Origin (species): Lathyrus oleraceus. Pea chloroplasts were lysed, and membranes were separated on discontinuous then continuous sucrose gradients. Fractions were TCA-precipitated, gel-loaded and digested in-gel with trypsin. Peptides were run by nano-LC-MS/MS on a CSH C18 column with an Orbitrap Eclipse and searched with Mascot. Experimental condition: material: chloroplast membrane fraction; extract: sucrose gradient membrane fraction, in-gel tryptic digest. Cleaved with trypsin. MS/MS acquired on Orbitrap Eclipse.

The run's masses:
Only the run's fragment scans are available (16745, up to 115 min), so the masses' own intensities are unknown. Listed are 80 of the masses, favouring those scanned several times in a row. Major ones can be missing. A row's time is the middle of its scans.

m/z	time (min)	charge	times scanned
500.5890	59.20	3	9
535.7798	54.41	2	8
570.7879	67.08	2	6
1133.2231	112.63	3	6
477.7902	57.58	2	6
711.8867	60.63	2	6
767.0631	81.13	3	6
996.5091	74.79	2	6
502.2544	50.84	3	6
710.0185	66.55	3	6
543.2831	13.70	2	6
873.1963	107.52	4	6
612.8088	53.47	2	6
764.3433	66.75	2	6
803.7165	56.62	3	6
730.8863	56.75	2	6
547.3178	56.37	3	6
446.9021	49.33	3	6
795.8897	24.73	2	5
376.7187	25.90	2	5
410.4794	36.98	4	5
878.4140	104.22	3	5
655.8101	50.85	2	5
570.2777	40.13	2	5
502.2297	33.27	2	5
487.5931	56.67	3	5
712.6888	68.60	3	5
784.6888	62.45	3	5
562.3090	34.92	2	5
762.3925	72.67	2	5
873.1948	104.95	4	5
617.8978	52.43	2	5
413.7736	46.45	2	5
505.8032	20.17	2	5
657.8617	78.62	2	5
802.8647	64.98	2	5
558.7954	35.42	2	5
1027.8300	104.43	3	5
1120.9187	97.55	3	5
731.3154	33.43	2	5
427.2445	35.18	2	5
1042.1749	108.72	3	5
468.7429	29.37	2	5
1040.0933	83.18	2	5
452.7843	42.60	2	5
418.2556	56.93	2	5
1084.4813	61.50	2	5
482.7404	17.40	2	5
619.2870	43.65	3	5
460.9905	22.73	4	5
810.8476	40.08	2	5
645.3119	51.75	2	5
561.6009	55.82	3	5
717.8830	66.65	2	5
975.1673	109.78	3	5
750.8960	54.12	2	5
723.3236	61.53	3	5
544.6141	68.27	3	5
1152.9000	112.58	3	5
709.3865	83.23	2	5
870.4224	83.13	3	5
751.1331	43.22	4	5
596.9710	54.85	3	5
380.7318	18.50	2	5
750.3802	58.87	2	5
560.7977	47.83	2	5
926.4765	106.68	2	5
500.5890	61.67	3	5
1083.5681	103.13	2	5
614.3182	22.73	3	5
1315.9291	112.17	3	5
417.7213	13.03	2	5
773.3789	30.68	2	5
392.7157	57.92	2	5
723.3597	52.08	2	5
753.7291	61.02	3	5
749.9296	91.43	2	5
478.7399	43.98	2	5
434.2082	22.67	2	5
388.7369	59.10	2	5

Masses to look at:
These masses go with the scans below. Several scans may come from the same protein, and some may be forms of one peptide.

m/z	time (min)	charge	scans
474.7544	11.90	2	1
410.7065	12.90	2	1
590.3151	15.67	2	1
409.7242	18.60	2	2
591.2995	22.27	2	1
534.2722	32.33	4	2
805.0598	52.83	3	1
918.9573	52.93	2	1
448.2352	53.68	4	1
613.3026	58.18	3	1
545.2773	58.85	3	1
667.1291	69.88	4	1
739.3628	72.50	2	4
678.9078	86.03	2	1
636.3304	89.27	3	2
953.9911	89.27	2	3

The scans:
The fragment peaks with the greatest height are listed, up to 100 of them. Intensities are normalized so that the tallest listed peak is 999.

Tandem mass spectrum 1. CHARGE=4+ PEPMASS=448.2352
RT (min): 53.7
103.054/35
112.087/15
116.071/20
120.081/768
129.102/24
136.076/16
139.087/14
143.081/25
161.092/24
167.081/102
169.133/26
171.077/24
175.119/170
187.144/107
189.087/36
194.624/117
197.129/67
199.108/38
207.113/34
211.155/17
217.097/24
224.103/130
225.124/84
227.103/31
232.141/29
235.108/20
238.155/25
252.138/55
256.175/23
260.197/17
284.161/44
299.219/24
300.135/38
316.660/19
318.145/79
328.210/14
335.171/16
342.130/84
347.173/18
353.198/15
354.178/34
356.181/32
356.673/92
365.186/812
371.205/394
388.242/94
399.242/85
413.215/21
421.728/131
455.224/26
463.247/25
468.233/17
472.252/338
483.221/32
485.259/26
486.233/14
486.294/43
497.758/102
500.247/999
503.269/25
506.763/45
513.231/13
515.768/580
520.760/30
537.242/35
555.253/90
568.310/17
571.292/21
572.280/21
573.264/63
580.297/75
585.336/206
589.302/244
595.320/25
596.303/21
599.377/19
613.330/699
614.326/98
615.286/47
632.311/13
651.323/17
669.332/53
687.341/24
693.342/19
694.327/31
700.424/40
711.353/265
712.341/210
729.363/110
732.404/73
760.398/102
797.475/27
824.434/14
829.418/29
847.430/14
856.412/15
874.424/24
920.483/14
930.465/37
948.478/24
Candidates:
  RVDELFSTIPEDGRR, probability 99%
From: NAD(P)-binding domain-containing protein (KIW84_075688, A0A9D4ZZT6)
Identified fragments: imm. R-NH3 112.087; b2-NH3 2+ 120.081; internal ST-CO 161.092; internal ST-H2O 171.077; y1 175.119; internal ST 189.087; y3 2+ 194.624; internal PE-CO 199.108; internal FS-CO 207.113; internal FS-H2O 217.097; internal PE 227.103; internal FS 235.108; y4 2+ 252.138; b2 256.175; y5 2+ 316.660; internal PED 342.130; b3-NH3 354.178; y6-H2O 2+ 356.181; y6-NH3 2+ 356.673; y6 2+ 365.186; b3 371.205; y3 388.242; y7-NH3 2+ 413.215; y7 2+ 421.728; y8-H2O 2+ 463.247; y8 2+ 472.252; b4-NH3 483.221; y4-H2O 485.259; b4 500.247; y4 503.269; y9-H2O 2+ 506.763; y9 2+ 515.768; internal PEDGR 555.253; y10-H2O 2+ 580.297; a5 585.336; y10 2+ 589.302; b5-H2O 595.320; b5-NH3 596.303; b5 613.330; y5-NH3 615.286; y5 632.311; y6-H2O 711.353; y6-NH3 712.341; y6 729.363; a6 732.404; b6 760.398; y7-H2O 824.434; b7-H2O 829.418; b7 847.430; a8 920.483; b8-H2O 930.465; b8 948.478

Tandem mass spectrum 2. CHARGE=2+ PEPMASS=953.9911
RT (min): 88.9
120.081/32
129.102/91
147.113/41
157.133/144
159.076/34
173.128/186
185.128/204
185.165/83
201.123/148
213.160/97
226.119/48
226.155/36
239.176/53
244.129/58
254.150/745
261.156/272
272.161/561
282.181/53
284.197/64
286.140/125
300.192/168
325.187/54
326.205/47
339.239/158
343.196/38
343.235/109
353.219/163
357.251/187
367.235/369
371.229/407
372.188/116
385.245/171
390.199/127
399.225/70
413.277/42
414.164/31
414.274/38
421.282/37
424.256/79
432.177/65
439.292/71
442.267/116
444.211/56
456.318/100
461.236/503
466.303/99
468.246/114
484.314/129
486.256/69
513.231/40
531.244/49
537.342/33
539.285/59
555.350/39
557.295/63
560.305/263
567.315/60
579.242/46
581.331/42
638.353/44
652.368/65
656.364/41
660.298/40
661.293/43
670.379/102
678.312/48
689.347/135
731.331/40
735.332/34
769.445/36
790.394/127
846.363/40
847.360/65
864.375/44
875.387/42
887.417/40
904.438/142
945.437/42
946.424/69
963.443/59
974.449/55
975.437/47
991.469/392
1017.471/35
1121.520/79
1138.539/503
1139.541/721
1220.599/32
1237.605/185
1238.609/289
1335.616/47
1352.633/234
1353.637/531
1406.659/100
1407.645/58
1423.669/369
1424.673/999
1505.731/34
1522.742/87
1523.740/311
Candidates:
  IASLVADVFSNTEVAENK, probability 99%
From: NAD(P)-binding domain-containing protein (KIW84_075688, A0A9D4ZZT6)
Identified fragments: imm. F 120.081; y1-H2O 129.102; y1 147.113; a2 157.133; internal AS 159.076; internal SL-CO 173.128; b2 185.128; internal LV-CO 185.165; internal SL 201.123; internal LV 213.160; y2-NH3 244.129; b3-H2O 254.150; y2 261.156; b3 272.161; internal SLV-H2O 282.181; internal LVA 284.197; internal VAD 286.140; internal SLV 300.192; a4 357.251; b4-H2O 367.235; internal ASLV 371.229; y3-H2O 372.188; b4 385.245; y3 390.199; internal LVAD 399.225; y4-NH3 444.211; a5 456.318; y4 461.236; b5-H2O 466.303; b5 484.314; b6-H2O 537.342; b6 555.350; y5 560.305; b7-H2O 652.368; b7 670.379; y6 689.347; b8 769.445; y7 790.394; y8-NH3 887.417; y8 904.438; y9-NH3 974.449; y9 991.469; y10-NH3 1121.520; y10 1138.539; y11 1237.605; y12-NH3 1335.616; y12 1352.633; y13 1423.669; y14 1522.742

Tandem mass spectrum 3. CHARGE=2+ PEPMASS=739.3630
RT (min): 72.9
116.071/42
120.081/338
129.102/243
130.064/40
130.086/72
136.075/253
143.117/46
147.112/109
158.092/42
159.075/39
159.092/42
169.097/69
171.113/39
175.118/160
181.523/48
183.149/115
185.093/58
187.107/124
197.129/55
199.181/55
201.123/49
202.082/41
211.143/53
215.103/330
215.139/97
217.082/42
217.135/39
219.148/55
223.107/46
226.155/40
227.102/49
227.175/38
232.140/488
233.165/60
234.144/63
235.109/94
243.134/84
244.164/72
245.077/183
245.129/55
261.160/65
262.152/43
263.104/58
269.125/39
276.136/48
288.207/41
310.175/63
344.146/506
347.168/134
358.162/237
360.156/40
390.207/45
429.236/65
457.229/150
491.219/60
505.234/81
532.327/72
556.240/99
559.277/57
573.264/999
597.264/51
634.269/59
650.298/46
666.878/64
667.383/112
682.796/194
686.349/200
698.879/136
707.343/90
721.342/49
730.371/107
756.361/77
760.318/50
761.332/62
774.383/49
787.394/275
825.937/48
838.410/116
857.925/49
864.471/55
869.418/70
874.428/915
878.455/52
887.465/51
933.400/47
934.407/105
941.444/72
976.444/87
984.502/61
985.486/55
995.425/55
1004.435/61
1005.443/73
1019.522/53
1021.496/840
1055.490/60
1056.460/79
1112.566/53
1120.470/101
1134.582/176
Candidates:
  VDELFSTIPEDGR, probability 99%
From: NAD(P)-binding domain-containing protein (KIW84_075688, A0A9D4ZZT6)
Identified fragments: imm. F 120.081; y1-NH3 158.092; y1 175.118; internal IP-CO 183.149; a2 187.107; internal TI-H2O 197.129; internal IP 211.143; b2 215.103; internal TI 215.139; internal DE-CO 217.082; internal PE 227.102; y2 232.140; internal LF-CO 233.165; internal FS 235.109; internal EL 243.134; internal DE 245.077; internal LF 261.160; b3 344.146; y3 347.168; internal DEL 358.162; a4 429.236; b4 457.229; y5-NH3 556.240; y10-NH3 2+ 559.277; y5 573.264; y6 686.349; y7 787.394; y8 874.428; b9-H2O 984.502; y9 1021.496; y10 1134.582

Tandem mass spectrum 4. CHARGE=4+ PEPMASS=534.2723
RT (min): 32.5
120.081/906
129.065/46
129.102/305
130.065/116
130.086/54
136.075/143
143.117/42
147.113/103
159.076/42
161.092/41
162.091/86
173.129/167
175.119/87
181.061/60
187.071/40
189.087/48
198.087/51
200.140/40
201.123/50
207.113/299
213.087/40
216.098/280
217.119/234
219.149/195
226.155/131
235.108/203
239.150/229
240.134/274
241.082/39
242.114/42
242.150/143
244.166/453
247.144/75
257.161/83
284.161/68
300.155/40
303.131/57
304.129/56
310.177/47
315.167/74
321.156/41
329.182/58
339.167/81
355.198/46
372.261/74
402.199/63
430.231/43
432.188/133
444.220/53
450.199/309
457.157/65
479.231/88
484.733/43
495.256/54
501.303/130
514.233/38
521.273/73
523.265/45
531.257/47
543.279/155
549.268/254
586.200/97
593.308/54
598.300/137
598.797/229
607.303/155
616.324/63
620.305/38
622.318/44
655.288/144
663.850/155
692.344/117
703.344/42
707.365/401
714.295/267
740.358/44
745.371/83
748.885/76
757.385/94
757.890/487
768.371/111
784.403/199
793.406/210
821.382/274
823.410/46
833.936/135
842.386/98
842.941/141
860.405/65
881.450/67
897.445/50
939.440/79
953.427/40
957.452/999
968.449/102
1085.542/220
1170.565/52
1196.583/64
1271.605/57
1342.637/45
Candidates:
  FSSQVATSIQKPDEDEKPK, probability 99%
From: NAD(P)-binding domain-containing protein (KIW84_075688, A0A9D4ZZT6)
Identified fragments: imm. F 120.081; y1-H2O 129.102; y1-NH3 130.086; y1 147.113; internal TS-CO 161.092; internal SI-CO 173.129; internal TS 189.087; internal SQ-H2O 198.087; internal SI 201.123; a2 207.113; internal PD 213.087; internal SQ 216.098; y2-H2O 226.155; b2 235.108; y4-H2O 2+ 242.150; y2 244.166; internal QK 257.161; y5-NH3 2+ 300.155; internal SSQ 303.131; b3-H2O 304.129; internal SQV 315.167; internal SIQ 329.182; internal EKP 355.198; y3 372.261; internal SSQV 402.199; internal TSIQ 430.231; b4-H2O 432.188; b4 450.199; internal PDED 457.157; y8 2+ 479.231; y4 501.303; a5 521.273; b5-H2O 531.257; y9 2+ 543.279; b5 549.268; internal PDEDE 586.200; y10-H2O 2+ 598.300; y10-NH3 2+ 598.797; y10 2+ 607.303; y5 616.324; b6 620.305; y11 2+ 663.850; b7-H2O 703.344; y12 2+ 707.365; internal PDEDEK 714.295; y6 745.371; y13-H2O 2+ 748.885; y13 2+ 757.890; y14-H2O 2+ 784.403; y14 2+ 793.406; y15-H2O 2+ 833.936; y7-H2O 842.386; y15 2+ 842.941; y7 860.405; y8-H2O 939.440; y8 957.452; y9 1085.542; y10-NH3 1196.583

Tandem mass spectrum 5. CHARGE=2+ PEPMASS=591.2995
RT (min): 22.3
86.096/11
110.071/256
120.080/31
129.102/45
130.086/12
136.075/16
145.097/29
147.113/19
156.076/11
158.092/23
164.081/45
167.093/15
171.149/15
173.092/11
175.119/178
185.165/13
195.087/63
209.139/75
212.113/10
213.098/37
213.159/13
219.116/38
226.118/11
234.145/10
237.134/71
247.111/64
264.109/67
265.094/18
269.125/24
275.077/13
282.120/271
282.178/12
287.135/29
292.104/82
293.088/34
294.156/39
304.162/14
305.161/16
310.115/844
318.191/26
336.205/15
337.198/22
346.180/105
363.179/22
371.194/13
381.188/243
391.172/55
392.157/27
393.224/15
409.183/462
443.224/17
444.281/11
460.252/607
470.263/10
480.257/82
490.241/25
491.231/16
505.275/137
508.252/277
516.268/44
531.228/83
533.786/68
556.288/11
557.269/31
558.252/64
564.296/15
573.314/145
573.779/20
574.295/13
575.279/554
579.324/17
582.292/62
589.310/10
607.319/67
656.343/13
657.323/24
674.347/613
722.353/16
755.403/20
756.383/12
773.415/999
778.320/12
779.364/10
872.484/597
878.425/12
Candidates: none found

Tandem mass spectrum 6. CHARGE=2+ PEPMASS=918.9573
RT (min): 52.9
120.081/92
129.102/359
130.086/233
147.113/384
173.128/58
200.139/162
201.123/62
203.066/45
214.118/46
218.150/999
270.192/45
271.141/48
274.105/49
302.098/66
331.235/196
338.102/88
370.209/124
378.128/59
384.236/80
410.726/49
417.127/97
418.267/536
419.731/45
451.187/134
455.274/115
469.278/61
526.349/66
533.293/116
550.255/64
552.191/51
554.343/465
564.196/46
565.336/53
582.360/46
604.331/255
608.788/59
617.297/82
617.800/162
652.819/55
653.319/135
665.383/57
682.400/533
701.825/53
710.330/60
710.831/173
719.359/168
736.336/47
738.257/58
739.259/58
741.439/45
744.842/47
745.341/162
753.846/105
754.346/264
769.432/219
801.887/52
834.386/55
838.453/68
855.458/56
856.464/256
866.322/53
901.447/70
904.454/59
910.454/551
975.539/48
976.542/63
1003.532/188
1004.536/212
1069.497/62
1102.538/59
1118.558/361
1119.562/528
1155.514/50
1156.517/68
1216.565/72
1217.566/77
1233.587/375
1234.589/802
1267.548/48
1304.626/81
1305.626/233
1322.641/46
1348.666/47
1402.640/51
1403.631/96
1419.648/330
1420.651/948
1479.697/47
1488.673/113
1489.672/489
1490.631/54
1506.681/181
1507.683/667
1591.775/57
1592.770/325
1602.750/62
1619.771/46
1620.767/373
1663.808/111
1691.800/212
Candidates:
  RLNAVQSSFDDADSIAK, probability 99%
From: NAD(P)-binding domain-containing protein (KIW84_075688, A0A9D4ZZT6)
Identified fragments: imm. F 120.081; y1-H2O 129.102; y1-NH3 130.086; y1 147.113; y2-H2O 200.139; y2-NH3 201.123; internal DS 203.066; y2 218.150; b2 270.192; internal ADS 274.105; internal DDA 302.098; y3 331.235; internal FDD 378.128; b3 384.236; internal DDAD 417.127; y4 418.267; b8-H2O 2+ 419.731; b4 455.274; a5 526.349; y5 533.293; b5 554.343; y6 604.331; b11-NH3 2+ 608.788; b11 2+ 617.297; b12 2+ 652.819; b6 682.400; b13 2+ 710.330; y7 719.359; a7 741.439; b14-H2O 2+ 744.842; b14 2+ 753.846; b7 769.432; y8 834.386; b8-H2O 838.453; b8 856.464; precursor-NH3 2+ 910.454; a9 975.539; b9 1003.532; b9 isotope 1004.536; b10 1118.558; y11 1155.514; y11 isotope 1156.517; b11-NH3 1216.565; b11-NH3 isotope 1217.566; b11 1233.587; b12 1304.626; b13 1419.648; b14-H2O 1488.673; b14 1506.681; a15 1591.775; b15-NH3 1602.750; b15 1619.771

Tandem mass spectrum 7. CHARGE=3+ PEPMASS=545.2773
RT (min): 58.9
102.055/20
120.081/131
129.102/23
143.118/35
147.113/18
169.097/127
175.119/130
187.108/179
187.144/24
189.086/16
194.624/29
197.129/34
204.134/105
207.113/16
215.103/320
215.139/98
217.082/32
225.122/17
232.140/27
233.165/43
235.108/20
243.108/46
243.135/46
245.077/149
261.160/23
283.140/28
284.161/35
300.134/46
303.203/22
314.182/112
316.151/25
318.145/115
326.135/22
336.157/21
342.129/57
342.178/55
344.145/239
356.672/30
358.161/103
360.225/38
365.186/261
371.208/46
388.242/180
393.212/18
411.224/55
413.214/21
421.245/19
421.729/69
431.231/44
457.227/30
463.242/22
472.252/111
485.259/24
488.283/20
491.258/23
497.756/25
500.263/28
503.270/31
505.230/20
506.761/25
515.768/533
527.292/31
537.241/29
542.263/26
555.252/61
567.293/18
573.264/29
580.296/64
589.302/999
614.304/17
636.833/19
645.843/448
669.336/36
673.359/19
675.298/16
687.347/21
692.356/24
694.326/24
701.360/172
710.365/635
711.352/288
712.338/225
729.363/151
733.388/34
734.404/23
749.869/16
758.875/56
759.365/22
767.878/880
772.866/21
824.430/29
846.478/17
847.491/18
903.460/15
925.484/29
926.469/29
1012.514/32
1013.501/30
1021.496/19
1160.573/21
Compared with scan 3, the neutral mass is about 156.10 Da heavier. Shared peaks include scan 3's b2, b3, b4 and y1. Moved by the same mass: that scan's y2 to 388.242 (y3 here), y3 to 503.270 (y4 here), y5 to 729.363 (y6 here).
Candidates:
  VDELFSTIPEDGRR, probability 99%
From: NAD(P)-binding domain-containing protein (KIW84_075688, A0A9D4ZZT6)
Identified fragments: imm. E 102.055; imm. F 120.081; y1 175.119; a2 187.108; internal TI-CO 187.144; internal ST 189.086; y3 2+ 194.624; internal TI-H2O 197.129; internal FS-CO 207.113; b2 215.103; internal TI 215.139; internal DE-CO 217.082; internal LF-CO 233.165; internal FS 235.108; y4-H2O 2+ 243.135; internal DE 245.077; internal LF 261.160; a3 316.151; internal FST-H2O 318.145; b3-H2O 326.135; internal FST 336.157; internal PED 342.129; b3 344.145; y6-NH3 2+ 356.672; internal DEL 358.161; y6 2+ 365.186; y3 388.242; y7-NH3 2+ 413.214; y7 2+ 421.729; b4 457.227; y8-H2O 2+ 463.242; y8 2+ 472.252; y4-H2O 485.259; y4 503.270; internal DELF 505.230; y9-H2O 2+ 506.761; y9 2+ 515.768; internal PEDGR 555.252; y10-H2O 2+ 580.296; y10 2+ 589.302; y5-H2O 614.304; y11-H2O 2+ 636.833; y11 2+ 645.843; y12-H2O 2+ 701.360; y12 2+ 710.365; y6-H2O 711.352; y6-NH3 712.338; y6 729.363; y13-H2O 2+ 758.875; y13-NH3 2+ 759.365; y13 2+ 767.878; y7-H2O 824.430; y8-H2O 925.484; y8-NH3 926.469; y9-H2O 1012.514; y9-NH3 1013.501; y10-NH3 1160.573

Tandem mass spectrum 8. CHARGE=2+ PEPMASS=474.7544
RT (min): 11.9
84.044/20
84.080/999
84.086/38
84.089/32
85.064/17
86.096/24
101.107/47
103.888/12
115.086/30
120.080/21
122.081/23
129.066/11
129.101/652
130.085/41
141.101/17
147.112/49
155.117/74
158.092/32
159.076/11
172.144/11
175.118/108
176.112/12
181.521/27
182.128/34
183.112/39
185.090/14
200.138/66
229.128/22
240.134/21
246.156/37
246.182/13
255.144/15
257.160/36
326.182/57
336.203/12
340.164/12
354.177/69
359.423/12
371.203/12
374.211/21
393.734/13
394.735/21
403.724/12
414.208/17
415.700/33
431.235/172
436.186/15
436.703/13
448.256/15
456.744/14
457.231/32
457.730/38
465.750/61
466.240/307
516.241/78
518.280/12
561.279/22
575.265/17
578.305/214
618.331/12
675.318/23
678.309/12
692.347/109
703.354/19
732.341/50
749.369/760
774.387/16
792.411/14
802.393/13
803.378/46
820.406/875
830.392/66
Candidates:
  KAGNFGQAR, probability 99%
From: Chlorophyll a-b binding protein, chloroplastic (KIW84_020096, A0A9D4Y8R9)
Identified fragments: imm. Q-NH3 84.044; imm. K-NH3 84.080; a1 101.107; imm. F 120.080; internal AG 129.066; y1-NH3 158.092; a2 172.144; y1 175.118; b2-H2O 182.128; b2-NH3 183.112; b2 200.138; y2-NH3 229.128; b3-NH3 240.134; y2 246.156; b3 257.160; b4-NH3 354.177; b4 371.203; y3 374.211; y4-NH3 414.208; y4 431.235; precursor-H2O 2+ 465.750; precursor-NH3 2+ 466.240; y5-NH3 561.279; y5 578.305; y6-NH3 675.318; y6 692.347; b7 703.354; y7-NH3 732.341; y7 749.369; b8 774.387; y8-NH3 803.378; y8 820.406

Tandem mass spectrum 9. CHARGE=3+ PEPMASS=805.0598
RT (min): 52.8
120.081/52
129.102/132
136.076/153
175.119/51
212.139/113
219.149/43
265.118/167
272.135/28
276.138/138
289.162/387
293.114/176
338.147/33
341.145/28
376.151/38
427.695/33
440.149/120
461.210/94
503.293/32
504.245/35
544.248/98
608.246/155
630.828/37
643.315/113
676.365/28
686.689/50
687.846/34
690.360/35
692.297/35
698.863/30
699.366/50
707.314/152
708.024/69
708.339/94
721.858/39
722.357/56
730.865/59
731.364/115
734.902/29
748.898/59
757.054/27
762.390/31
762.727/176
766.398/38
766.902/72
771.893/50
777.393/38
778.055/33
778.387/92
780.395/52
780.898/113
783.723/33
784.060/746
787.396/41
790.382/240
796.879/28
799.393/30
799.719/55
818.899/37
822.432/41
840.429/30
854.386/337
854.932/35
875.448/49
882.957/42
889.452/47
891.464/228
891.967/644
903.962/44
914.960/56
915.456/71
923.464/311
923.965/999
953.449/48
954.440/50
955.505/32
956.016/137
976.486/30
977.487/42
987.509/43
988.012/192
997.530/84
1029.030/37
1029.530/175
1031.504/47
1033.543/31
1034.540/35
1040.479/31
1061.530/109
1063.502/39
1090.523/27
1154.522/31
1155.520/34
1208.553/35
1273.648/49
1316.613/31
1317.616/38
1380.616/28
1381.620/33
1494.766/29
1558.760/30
Candidates:
  YEM(+15.99)KPIRVPENSVFVM(+15.99)GDNR, probability 99%
From: signal peptidase I (KIW84_070406, A0A9D4ZUE7)
Identified fragments: imm. F 120.081; imm. Y 136.076; y1 175.119; a2 265.118; y2-NH3 272.135; y2 289.162; b2 293.114; internal PEN 341.145; b3-CH4SO 376.151; y7 2+ 427.695; b3 440.149; y4 461.210; b4-CH4SO 504.245; y5-CH4SO 544.248; y5 608.246; y6-CH4SO 643.315; y6 707.314; b12-H2O 2+ 721.858; b12-NH3 2+ 722.357; b12 2+ 730.865; b13-NH3 2+ 771.893; b6 778.387; b13 2+ 780.395; precursor-CH4SO 3+ 783.723; y7-CH4SO 790.382; precursor-NH3 3+ 799.393; y7 854.386; y8-CH4SO 889.452; y16-CH4SO 2+ 891.464; y16-NH3 2+ 914.960; y16-NH3 2+ isotope 915.456; y16 2+ 923.464; y8 953.449; y9-CH4SO 976.486; y17 2+ 987.509; b8 1033.543; b8 isotope 1034.540; y9 1040.479; y10-CH4SO 1090.523; y10 1154.522; y10 isotope 1155.520; y12 1380.616; y12 isotope 1381.620

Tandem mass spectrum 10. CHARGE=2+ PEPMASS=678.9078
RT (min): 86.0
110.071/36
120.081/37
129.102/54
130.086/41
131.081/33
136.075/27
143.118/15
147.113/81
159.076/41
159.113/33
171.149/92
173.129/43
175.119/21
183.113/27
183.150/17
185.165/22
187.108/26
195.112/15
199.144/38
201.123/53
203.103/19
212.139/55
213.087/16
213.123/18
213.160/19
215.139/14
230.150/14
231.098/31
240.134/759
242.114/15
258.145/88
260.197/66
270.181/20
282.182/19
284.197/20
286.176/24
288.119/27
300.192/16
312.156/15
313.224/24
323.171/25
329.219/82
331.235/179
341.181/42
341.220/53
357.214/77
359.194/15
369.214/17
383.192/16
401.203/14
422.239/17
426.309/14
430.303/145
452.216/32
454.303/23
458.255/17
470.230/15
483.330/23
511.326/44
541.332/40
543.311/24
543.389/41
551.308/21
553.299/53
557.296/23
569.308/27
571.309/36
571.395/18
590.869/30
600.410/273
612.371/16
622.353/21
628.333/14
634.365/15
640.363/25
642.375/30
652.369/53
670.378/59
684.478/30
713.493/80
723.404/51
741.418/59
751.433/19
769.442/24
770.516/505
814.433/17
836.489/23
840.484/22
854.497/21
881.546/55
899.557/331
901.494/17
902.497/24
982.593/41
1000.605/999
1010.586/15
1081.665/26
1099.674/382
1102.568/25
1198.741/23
Candidates:
  ASVVTEGLGLVALK, probability 99%
From: Ribulose-1,5 bisphosphate carboxylase/oxygenase large subunit N-methyltransferase, chloroplastic (RBCMT, Q43088)
Identified fragments: y1-H2O 129.102; y1-NH3 130.086; a2 131.081; y1 147.113; b2 159.076; internal SV-CO 159.113; internal VV-CO 171.149; internal VT-CO 173.129; internal VT-H2O 183.113; internal LV-CO 185.165; internal SV 187.108; internal VV 199.144; internal VT 201.123; internal TE-CO 203.103; internal TE-H2O 213.087; internal LV 213.160; a3 230.150; internal TE 231.098; b3-H2O 240.134; b3 258.145; y2 260.197; internal GLV 270.181; internal VVT-H2O 282.182; internal LGL 284.197; internal SVV 286.176; internal TEG 288.119; internal VVT 300.192; y3-H2O 313.224; a4 329.219; y3 331.235; internal GLGL 341.220; b4 357.214; internal TEGL 401.203; y4 430.303; y11-H2O 2+ 541.332; y5 543.389; y12-H2O 2+ 590.869; y6 600.410; y7 713.493; y8 770.516; b9 814.433; y9-H2O 881.546; y9 899.557; y10-H2O 982.593; y10 1000.605; y11-H2O 1081.665; y11 1099.674; y12 1198.741

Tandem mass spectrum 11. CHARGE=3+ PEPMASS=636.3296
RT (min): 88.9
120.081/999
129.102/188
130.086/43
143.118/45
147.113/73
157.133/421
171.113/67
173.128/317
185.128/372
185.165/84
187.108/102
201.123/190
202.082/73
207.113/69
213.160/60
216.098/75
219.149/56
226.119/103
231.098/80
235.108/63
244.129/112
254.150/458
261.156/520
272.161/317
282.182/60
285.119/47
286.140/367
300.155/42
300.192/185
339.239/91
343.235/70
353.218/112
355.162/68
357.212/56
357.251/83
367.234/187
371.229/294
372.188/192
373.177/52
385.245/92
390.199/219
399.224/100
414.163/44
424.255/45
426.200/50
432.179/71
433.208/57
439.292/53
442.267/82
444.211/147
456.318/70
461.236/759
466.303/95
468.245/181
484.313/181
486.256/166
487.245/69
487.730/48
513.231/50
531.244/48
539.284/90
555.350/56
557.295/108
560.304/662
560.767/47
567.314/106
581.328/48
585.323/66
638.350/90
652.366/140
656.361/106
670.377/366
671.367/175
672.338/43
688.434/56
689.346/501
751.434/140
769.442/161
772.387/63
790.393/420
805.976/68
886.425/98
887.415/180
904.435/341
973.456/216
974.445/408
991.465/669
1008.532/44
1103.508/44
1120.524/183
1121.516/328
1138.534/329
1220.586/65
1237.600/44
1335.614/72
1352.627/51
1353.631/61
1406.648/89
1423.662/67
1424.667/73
The same neutral mass as scan 2, in a different charge state and at about the same time. The peaks in common include scan 2's y6, y7, y8, y9, y10, y11, y12 and y13.
Candidates:
  IASLVADVFSNTEVAENK, probability 99%
From: NAD(P)-binding domain-containing protein (KIW84_075688, A0A9D4ZZT6)
Identified fragments: imm. F 120.081; y1-H2O 129.102; y1-NH3 130.086; internal VA-CO 143.118; y1 147.113; a2 157.133; internal VA 171.113; internal SL-CO 173.128; b2 185.128; internal LV-CO 185.165; internal SL 201.123; internal SN 202.082; internal FS-CO 207.113; internal LV 213.160; internal NT 216.098; internal TE 231.098; internal FS 235.108; y2-NH3 244.129; b3-H2O 254.150; y2 261.156; b3 272.161; internal SLV-H2O 282.182; internal VAD 286.140; internal EVA 300.155; internal SLV 300.192; a4 357.251; b4-H2O 367.234; internal ASLV 371.229; y3-H2O 372.188; b4 385.245; y3 390.199; internal LVAD 399.224; internal ADVF 433.208; y4-NH3 444.211; a5 456.318; y4 461.236; b5-H2O 466.303; b5 484.313; y9-NH3 2+ 487.730; b6 555.350; y5 560.304; y10-H2O 2+ 560.767; b7-H2O 652.366; b7 670.377; y6 689.346; b8-H2O 751.434; b8 769.442; y7-H2O 772.387; y7 790.393; y8-H2O 886.425; y8-NH3 887.415; y8 904.435; y9-H2O 973.456; y9-NH3 974.445; y9 991.465; y10-H2O 1120.524; y10-NH3 1121.516; y10 1138.534; y11-NH3 1220.586; y11 1237.600; y12-NH3 1335.614; y12 1352.627; y12 isotope 1353.631; y13-NH3 1406.648; y13 1423.662; y13 isotope 1424.667

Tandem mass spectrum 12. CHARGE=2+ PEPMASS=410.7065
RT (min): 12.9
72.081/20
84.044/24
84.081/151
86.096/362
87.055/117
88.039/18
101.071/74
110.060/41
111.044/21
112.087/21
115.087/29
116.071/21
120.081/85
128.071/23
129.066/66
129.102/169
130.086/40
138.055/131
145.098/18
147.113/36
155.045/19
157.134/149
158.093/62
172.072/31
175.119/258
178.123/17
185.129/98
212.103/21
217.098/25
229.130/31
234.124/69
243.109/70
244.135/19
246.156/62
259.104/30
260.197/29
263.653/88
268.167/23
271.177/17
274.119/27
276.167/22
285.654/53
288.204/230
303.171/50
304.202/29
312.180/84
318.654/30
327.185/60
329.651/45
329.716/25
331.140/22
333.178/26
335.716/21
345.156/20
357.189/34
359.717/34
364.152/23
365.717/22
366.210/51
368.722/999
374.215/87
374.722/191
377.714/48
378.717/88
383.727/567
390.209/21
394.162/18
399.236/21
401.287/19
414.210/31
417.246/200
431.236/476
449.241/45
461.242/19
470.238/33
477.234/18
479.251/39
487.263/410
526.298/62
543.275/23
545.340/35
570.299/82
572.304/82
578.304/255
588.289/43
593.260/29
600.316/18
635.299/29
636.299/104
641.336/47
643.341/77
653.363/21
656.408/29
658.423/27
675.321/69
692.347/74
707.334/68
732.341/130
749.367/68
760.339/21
Compared with scan 8, this peptide measures about 128.10 Da lighter. Recurring here: that scan's y1, y2, y3, y4, y5, y6 and y7. Moved by the same mass: that scan's b3 to 129.066 (b2 here), b4 to 243.109 (b3 here).
Candidates:
  AGNFGQAR, probability 99%
From: Chlorophyll a-b binding protein, chloroplastic (KIW84_020096, A0A9D4Y8R9)
Identified fragments: imm. Q-NH3 84.044; imm. N 87.055; a2 101.071; imm. R-NH3 112.087; imm. F 120.081; b2 129.066; y1-NH3 158.093; y1 175.119; y2-NH3 229.130; b3 243.109; y2 246.156; y3-NH3 357.189; y3 374.215; y4-NH3 414.210; y4 431.236; y5 578.304; y6-NH3 675.321; y6 692.347; y7-NH3 732.341; y7 749.367

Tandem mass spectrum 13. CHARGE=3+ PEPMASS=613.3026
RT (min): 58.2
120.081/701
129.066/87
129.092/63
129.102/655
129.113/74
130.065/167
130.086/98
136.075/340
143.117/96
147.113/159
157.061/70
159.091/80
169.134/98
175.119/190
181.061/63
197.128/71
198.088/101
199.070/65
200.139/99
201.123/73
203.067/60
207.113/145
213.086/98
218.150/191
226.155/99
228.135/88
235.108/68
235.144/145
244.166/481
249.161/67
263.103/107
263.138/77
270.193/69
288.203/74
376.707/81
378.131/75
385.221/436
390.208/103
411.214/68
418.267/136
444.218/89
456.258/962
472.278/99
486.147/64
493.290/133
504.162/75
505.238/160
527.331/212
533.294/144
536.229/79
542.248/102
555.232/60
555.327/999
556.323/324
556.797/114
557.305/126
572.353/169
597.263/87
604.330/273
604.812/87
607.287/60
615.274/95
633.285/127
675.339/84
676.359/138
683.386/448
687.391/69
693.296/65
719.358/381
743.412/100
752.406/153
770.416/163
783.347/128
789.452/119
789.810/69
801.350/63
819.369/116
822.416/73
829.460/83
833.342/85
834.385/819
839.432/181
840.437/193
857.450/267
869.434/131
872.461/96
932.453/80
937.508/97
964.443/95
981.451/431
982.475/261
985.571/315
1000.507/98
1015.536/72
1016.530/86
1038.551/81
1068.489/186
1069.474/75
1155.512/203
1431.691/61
Against scan 6, the neutral mass is about 0.99 Da heavier. Shared peaks include that scan's y1, y2, y4, y5, y6, y7, y8 and y11. Moved by the same mass: scan 6's b3 to 385.221, b4 to 456.258, b5 to 555.327, b6 to 683.386, b7 to 770.416.
Candidates:
  RLN(+0.98)AVQSSFDDADSIAK, probability 99%
From: NAD(P)-binding domain-containing protein (KIW84_075688, A0A9D4ZZT6)
Identified fragments: imm. F 120.081; y1-H2O 129.102; a1 129.113; y1-NH3 130.086; y1 147.113; y2-H2O 200.139; y2-NH3 201.123; internal DS 203.067; internal SF-CO 207.113; y2 218.150; internal VQ 228.135; internal SF 235.108; internal FD 263.103; b2 270.193; b7-H2O 2+ 376.707; internal FDD 378.131; b3 385.221; y4 418.267; b4 456.258; a5 527.331; y5 533.294; b5 555.327; y6 604.330; y12-H2O 2+ 633.285; b6 683.386; y7 719.358; b7-H2O 752.406; b7 770.416; a8 829.460; y8 834.385; b8-H2O 839.432; b8-H2O isotope 840.437; b8 857.450; y9 981.451; y10 1068.489; y11 1155.512

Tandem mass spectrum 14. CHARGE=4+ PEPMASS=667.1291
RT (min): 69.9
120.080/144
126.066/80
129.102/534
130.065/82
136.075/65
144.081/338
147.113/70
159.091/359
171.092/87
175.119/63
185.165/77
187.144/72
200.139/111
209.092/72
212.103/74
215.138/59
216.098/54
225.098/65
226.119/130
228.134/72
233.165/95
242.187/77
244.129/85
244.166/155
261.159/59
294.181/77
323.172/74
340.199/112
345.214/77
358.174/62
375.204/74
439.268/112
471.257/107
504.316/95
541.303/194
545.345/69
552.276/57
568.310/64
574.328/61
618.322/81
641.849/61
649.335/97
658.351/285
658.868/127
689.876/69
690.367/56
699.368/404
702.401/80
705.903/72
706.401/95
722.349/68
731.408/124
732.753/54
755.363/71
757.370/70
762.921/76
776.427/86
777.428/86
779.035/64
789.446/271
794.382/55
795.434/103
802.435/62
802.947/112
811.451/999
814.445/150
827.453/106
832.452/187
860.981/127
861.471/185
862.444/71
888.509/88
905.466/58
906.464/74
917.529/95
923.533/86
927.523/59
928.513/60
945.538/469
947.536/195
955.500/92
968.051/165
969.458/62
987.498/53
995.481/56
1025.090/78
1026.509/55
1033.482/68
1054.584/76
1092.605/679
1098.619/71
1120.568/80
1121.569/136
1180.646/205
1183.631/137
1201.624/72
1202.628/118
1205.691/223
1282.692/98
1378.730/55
Candidates:
  DKNIFITLVPNKVEVQKPQETPK, probability 99%
From: Translation initiation factor IF-3 (KIW84_040294, A0A9D5APJ7)
Identified fragments: imm. F 120.080; y1-H2O 129.102; y1 147.113; b2-H2O 226.119; b2 244.129; y2 244.166; internal PNK 340.199; y3 345.214; b3 358.174; internal NIF 375.204; internal VPNK 439.268; b4 471.257; y14 3+ 541.303; internal PNKVE 568.310; y15 3+ 574.328; b5 618.322; y11 2+ 641.849; y6 699.368; y12 2+ 705.903; y12 2+ isotope 706.401; b6 731.408; y13 2+ 762.921; y14-H2O 2+ 802.435; y14-NH3 2+ 802.947; y14 2+ 811.451; b7-H2O 814.445; y7 827.453; b7 832.452; y15 2+ 860.981; y16 2+ 917.529; b8-H2O 927.523; b8-NH3 928.513; b8 945.538; y17 2+ 968.051; y9 1054.584; y10 1183.631; y11 1282.692

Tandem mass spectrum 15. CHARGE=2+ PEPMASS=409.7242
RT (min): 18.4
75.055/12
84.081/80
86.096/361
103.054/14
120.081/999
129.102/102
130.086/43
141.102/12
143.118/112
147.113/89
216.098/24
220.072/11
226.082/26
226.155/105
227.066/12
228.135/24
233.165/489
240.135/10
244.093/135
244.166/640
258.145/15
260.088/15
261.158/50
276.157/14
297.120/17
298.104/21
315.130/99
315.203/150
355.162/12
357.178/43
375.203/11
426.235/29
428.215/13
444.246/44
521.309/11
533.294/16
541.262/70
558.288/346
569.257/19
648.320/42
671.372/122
Candidates:
  FINEAPK, probability 99%
From: signal peptidase I (KIW84_070406, A0A9D4ZUE7)
Identified fragments: imm. K-NH3 84.081; imm. L/I 86.096; imm. F 120.081; y1-H2O 129.102; y1-NH3 130.086; y1 147.113; internal NE-CO 216.098; internal NE-H2O 226.082; y2-H2O 226.155; internal IN 228.135; a2 233.165; internal NE 244.093; y2 244.166; b2 261.158; internal NEA-H2O 297.120; internal NEA 315.130; y3 315.203; internal INE 357.178; b3 375.203; y4-H2O 426.235; internal INEA 428.215; y4 444.246; y5-NH3 541.262; y5 558.288; y6 671.372

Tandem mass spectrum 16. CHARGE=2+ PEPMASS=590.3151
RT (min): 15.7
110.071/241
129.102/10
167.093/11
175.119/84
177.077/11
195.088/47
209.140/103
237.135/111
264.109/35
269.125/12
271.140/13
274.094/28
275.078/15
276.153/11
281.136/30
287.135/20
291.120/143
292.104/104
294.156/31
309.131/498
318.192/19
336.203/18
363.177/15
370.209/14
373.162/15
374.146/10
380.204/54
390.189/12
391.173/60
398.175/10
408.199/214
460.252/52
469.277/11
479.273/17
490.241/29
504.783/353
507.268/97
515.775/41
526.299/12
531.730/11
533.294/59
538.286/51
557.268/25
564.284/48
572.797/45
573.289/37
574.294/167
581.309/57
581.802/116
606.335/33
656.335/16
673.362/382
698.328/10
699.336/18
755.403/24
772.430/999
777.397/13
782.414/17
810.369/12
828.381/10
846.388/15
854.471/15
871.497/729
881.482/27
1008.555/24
Candidates:
  NGHVVVNGVER, probability 99%
From: signal peptidase I (KIW84_070406, A0A9D4ZUE7)
Identified fragments: imm. H 110.071; internal GH-CO 167.093; y1 175.119; internal GH 195.088; internal HV-CO 209.140; internal HV 237.135; internal VNG 271.140; a3 281.136; y2-NH3 287.135; b3-H2O 291.120; b3-NH3 292.104; internal GHV 294.156; b3 309.131; internal HVV 336.203; internal VVNG 370.209; a4 380.204; b4-H2O 390.189; b4-NH3 391.173; b4 408.199; y4 460.252; a5 479.273; b5-NH3 490.241; y9 2+ 504.783; b5 507.268; y10 2+ 533.294; y5-NH3 557.268; y5 574.294; precursor-H2O 2+ 581.309; precursor-NH3 2+ 581.802; b6 606.335; y6-NH3 656.335; y6 673.362; y7-NH3 755.403; y7 772.430; b8 777.397; y8-NH3 854.471; y8 871.497; y9 1008.555

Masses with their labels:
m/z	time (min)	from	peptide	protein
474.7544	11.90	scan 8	KAGNFGQAR	Chlorophyll a-b binding protein, chloroplastic (A0A9D4Y8R9)
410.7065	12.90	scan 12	AGNFGQAR	Chlorophyll a-b binding protein, chloroplastic (A0A9D4Y8R9)
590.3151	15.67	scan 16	NGHVVVNGVER	signal peptidase I (A0A9D4ZUE7)
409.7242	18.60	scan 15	FINEAPK	signal peptidase I (A0A9D4ZUE7)
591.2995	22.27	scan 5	unknown	-
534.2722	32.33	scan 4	FSSQVATSIQKPDEDEKPK	NAD(P)-binding domain-containing protein (A0A9D4ZZT6)
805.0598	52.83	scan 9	YEM(+15.99)KPIRVPENSVFVM(+15.99)GDNR	signal peptidase I (A0A9D4ZUE7)
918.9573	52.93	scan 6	RLNAVQSSFDDADSIAK	NAD(P)-binding domain-containing protein (A0A9D4ZZT6)
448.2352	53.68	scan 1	RVDELFSTIPEDGRR	NAD(P)-binding domain-containing protein (A0A9D4ZZT6)
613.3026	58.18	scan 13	RLN(+0.98)AVQSSFDDADSIAK	NAD(P)-binding domain-containing protein (A0A9D4ZZT6)
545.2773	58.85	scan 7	VDELFSTIPEDGRR	NAD(P)-binding domain-containing protein (A0A9D4ZZT6)
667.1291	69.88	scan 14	DKNIFITLVPNKVEVQKPQETPK	Translation initiation factor IF-3 (A0A9D5APJ7)
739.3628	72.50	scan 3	VDELFSTIPEDGR	NAD(P)-binding domain-containing protein (A0A9D4ZZT6)
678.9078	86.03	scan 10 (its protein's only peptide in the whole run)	ASVVTEGLGLVALK	RBCMT (rests on one peptide)
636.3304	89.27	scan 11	IASLVADVFSNTEVAENK	NAD(P)-binding domain-containing protein (A0A9D4ZZT6)
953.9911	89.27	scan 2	IASLVADVFSNTEVAENK	NAD(P)-binding domain-containing protein (A0A9D4ZZT6)

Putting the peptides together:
- Scans 1, 2, 3, 4, 6, 7, 11 and 13: 6 peptides of NAD(P)-binding domain-containing protein (KIW84_075688, A0A9D4ZZT6). These scans cover residues 165-181, 312-329, 343-357 and 420-438 of its 503 residues.
- Scans 8 and 12: 2 peptides of Chlorophyll a-b binding protein, chloroplastic (KIW84_020096, A0A9D4Y8R9). These scans cover residues 26-34 of its 265 residues.
- Scans 9, 15 and 16: 3 peptides of signal peptidase I (KIW84_070406, A0A9D4ZUE7). These scans cover residues 213-223 and 227-253 of its 310 residues.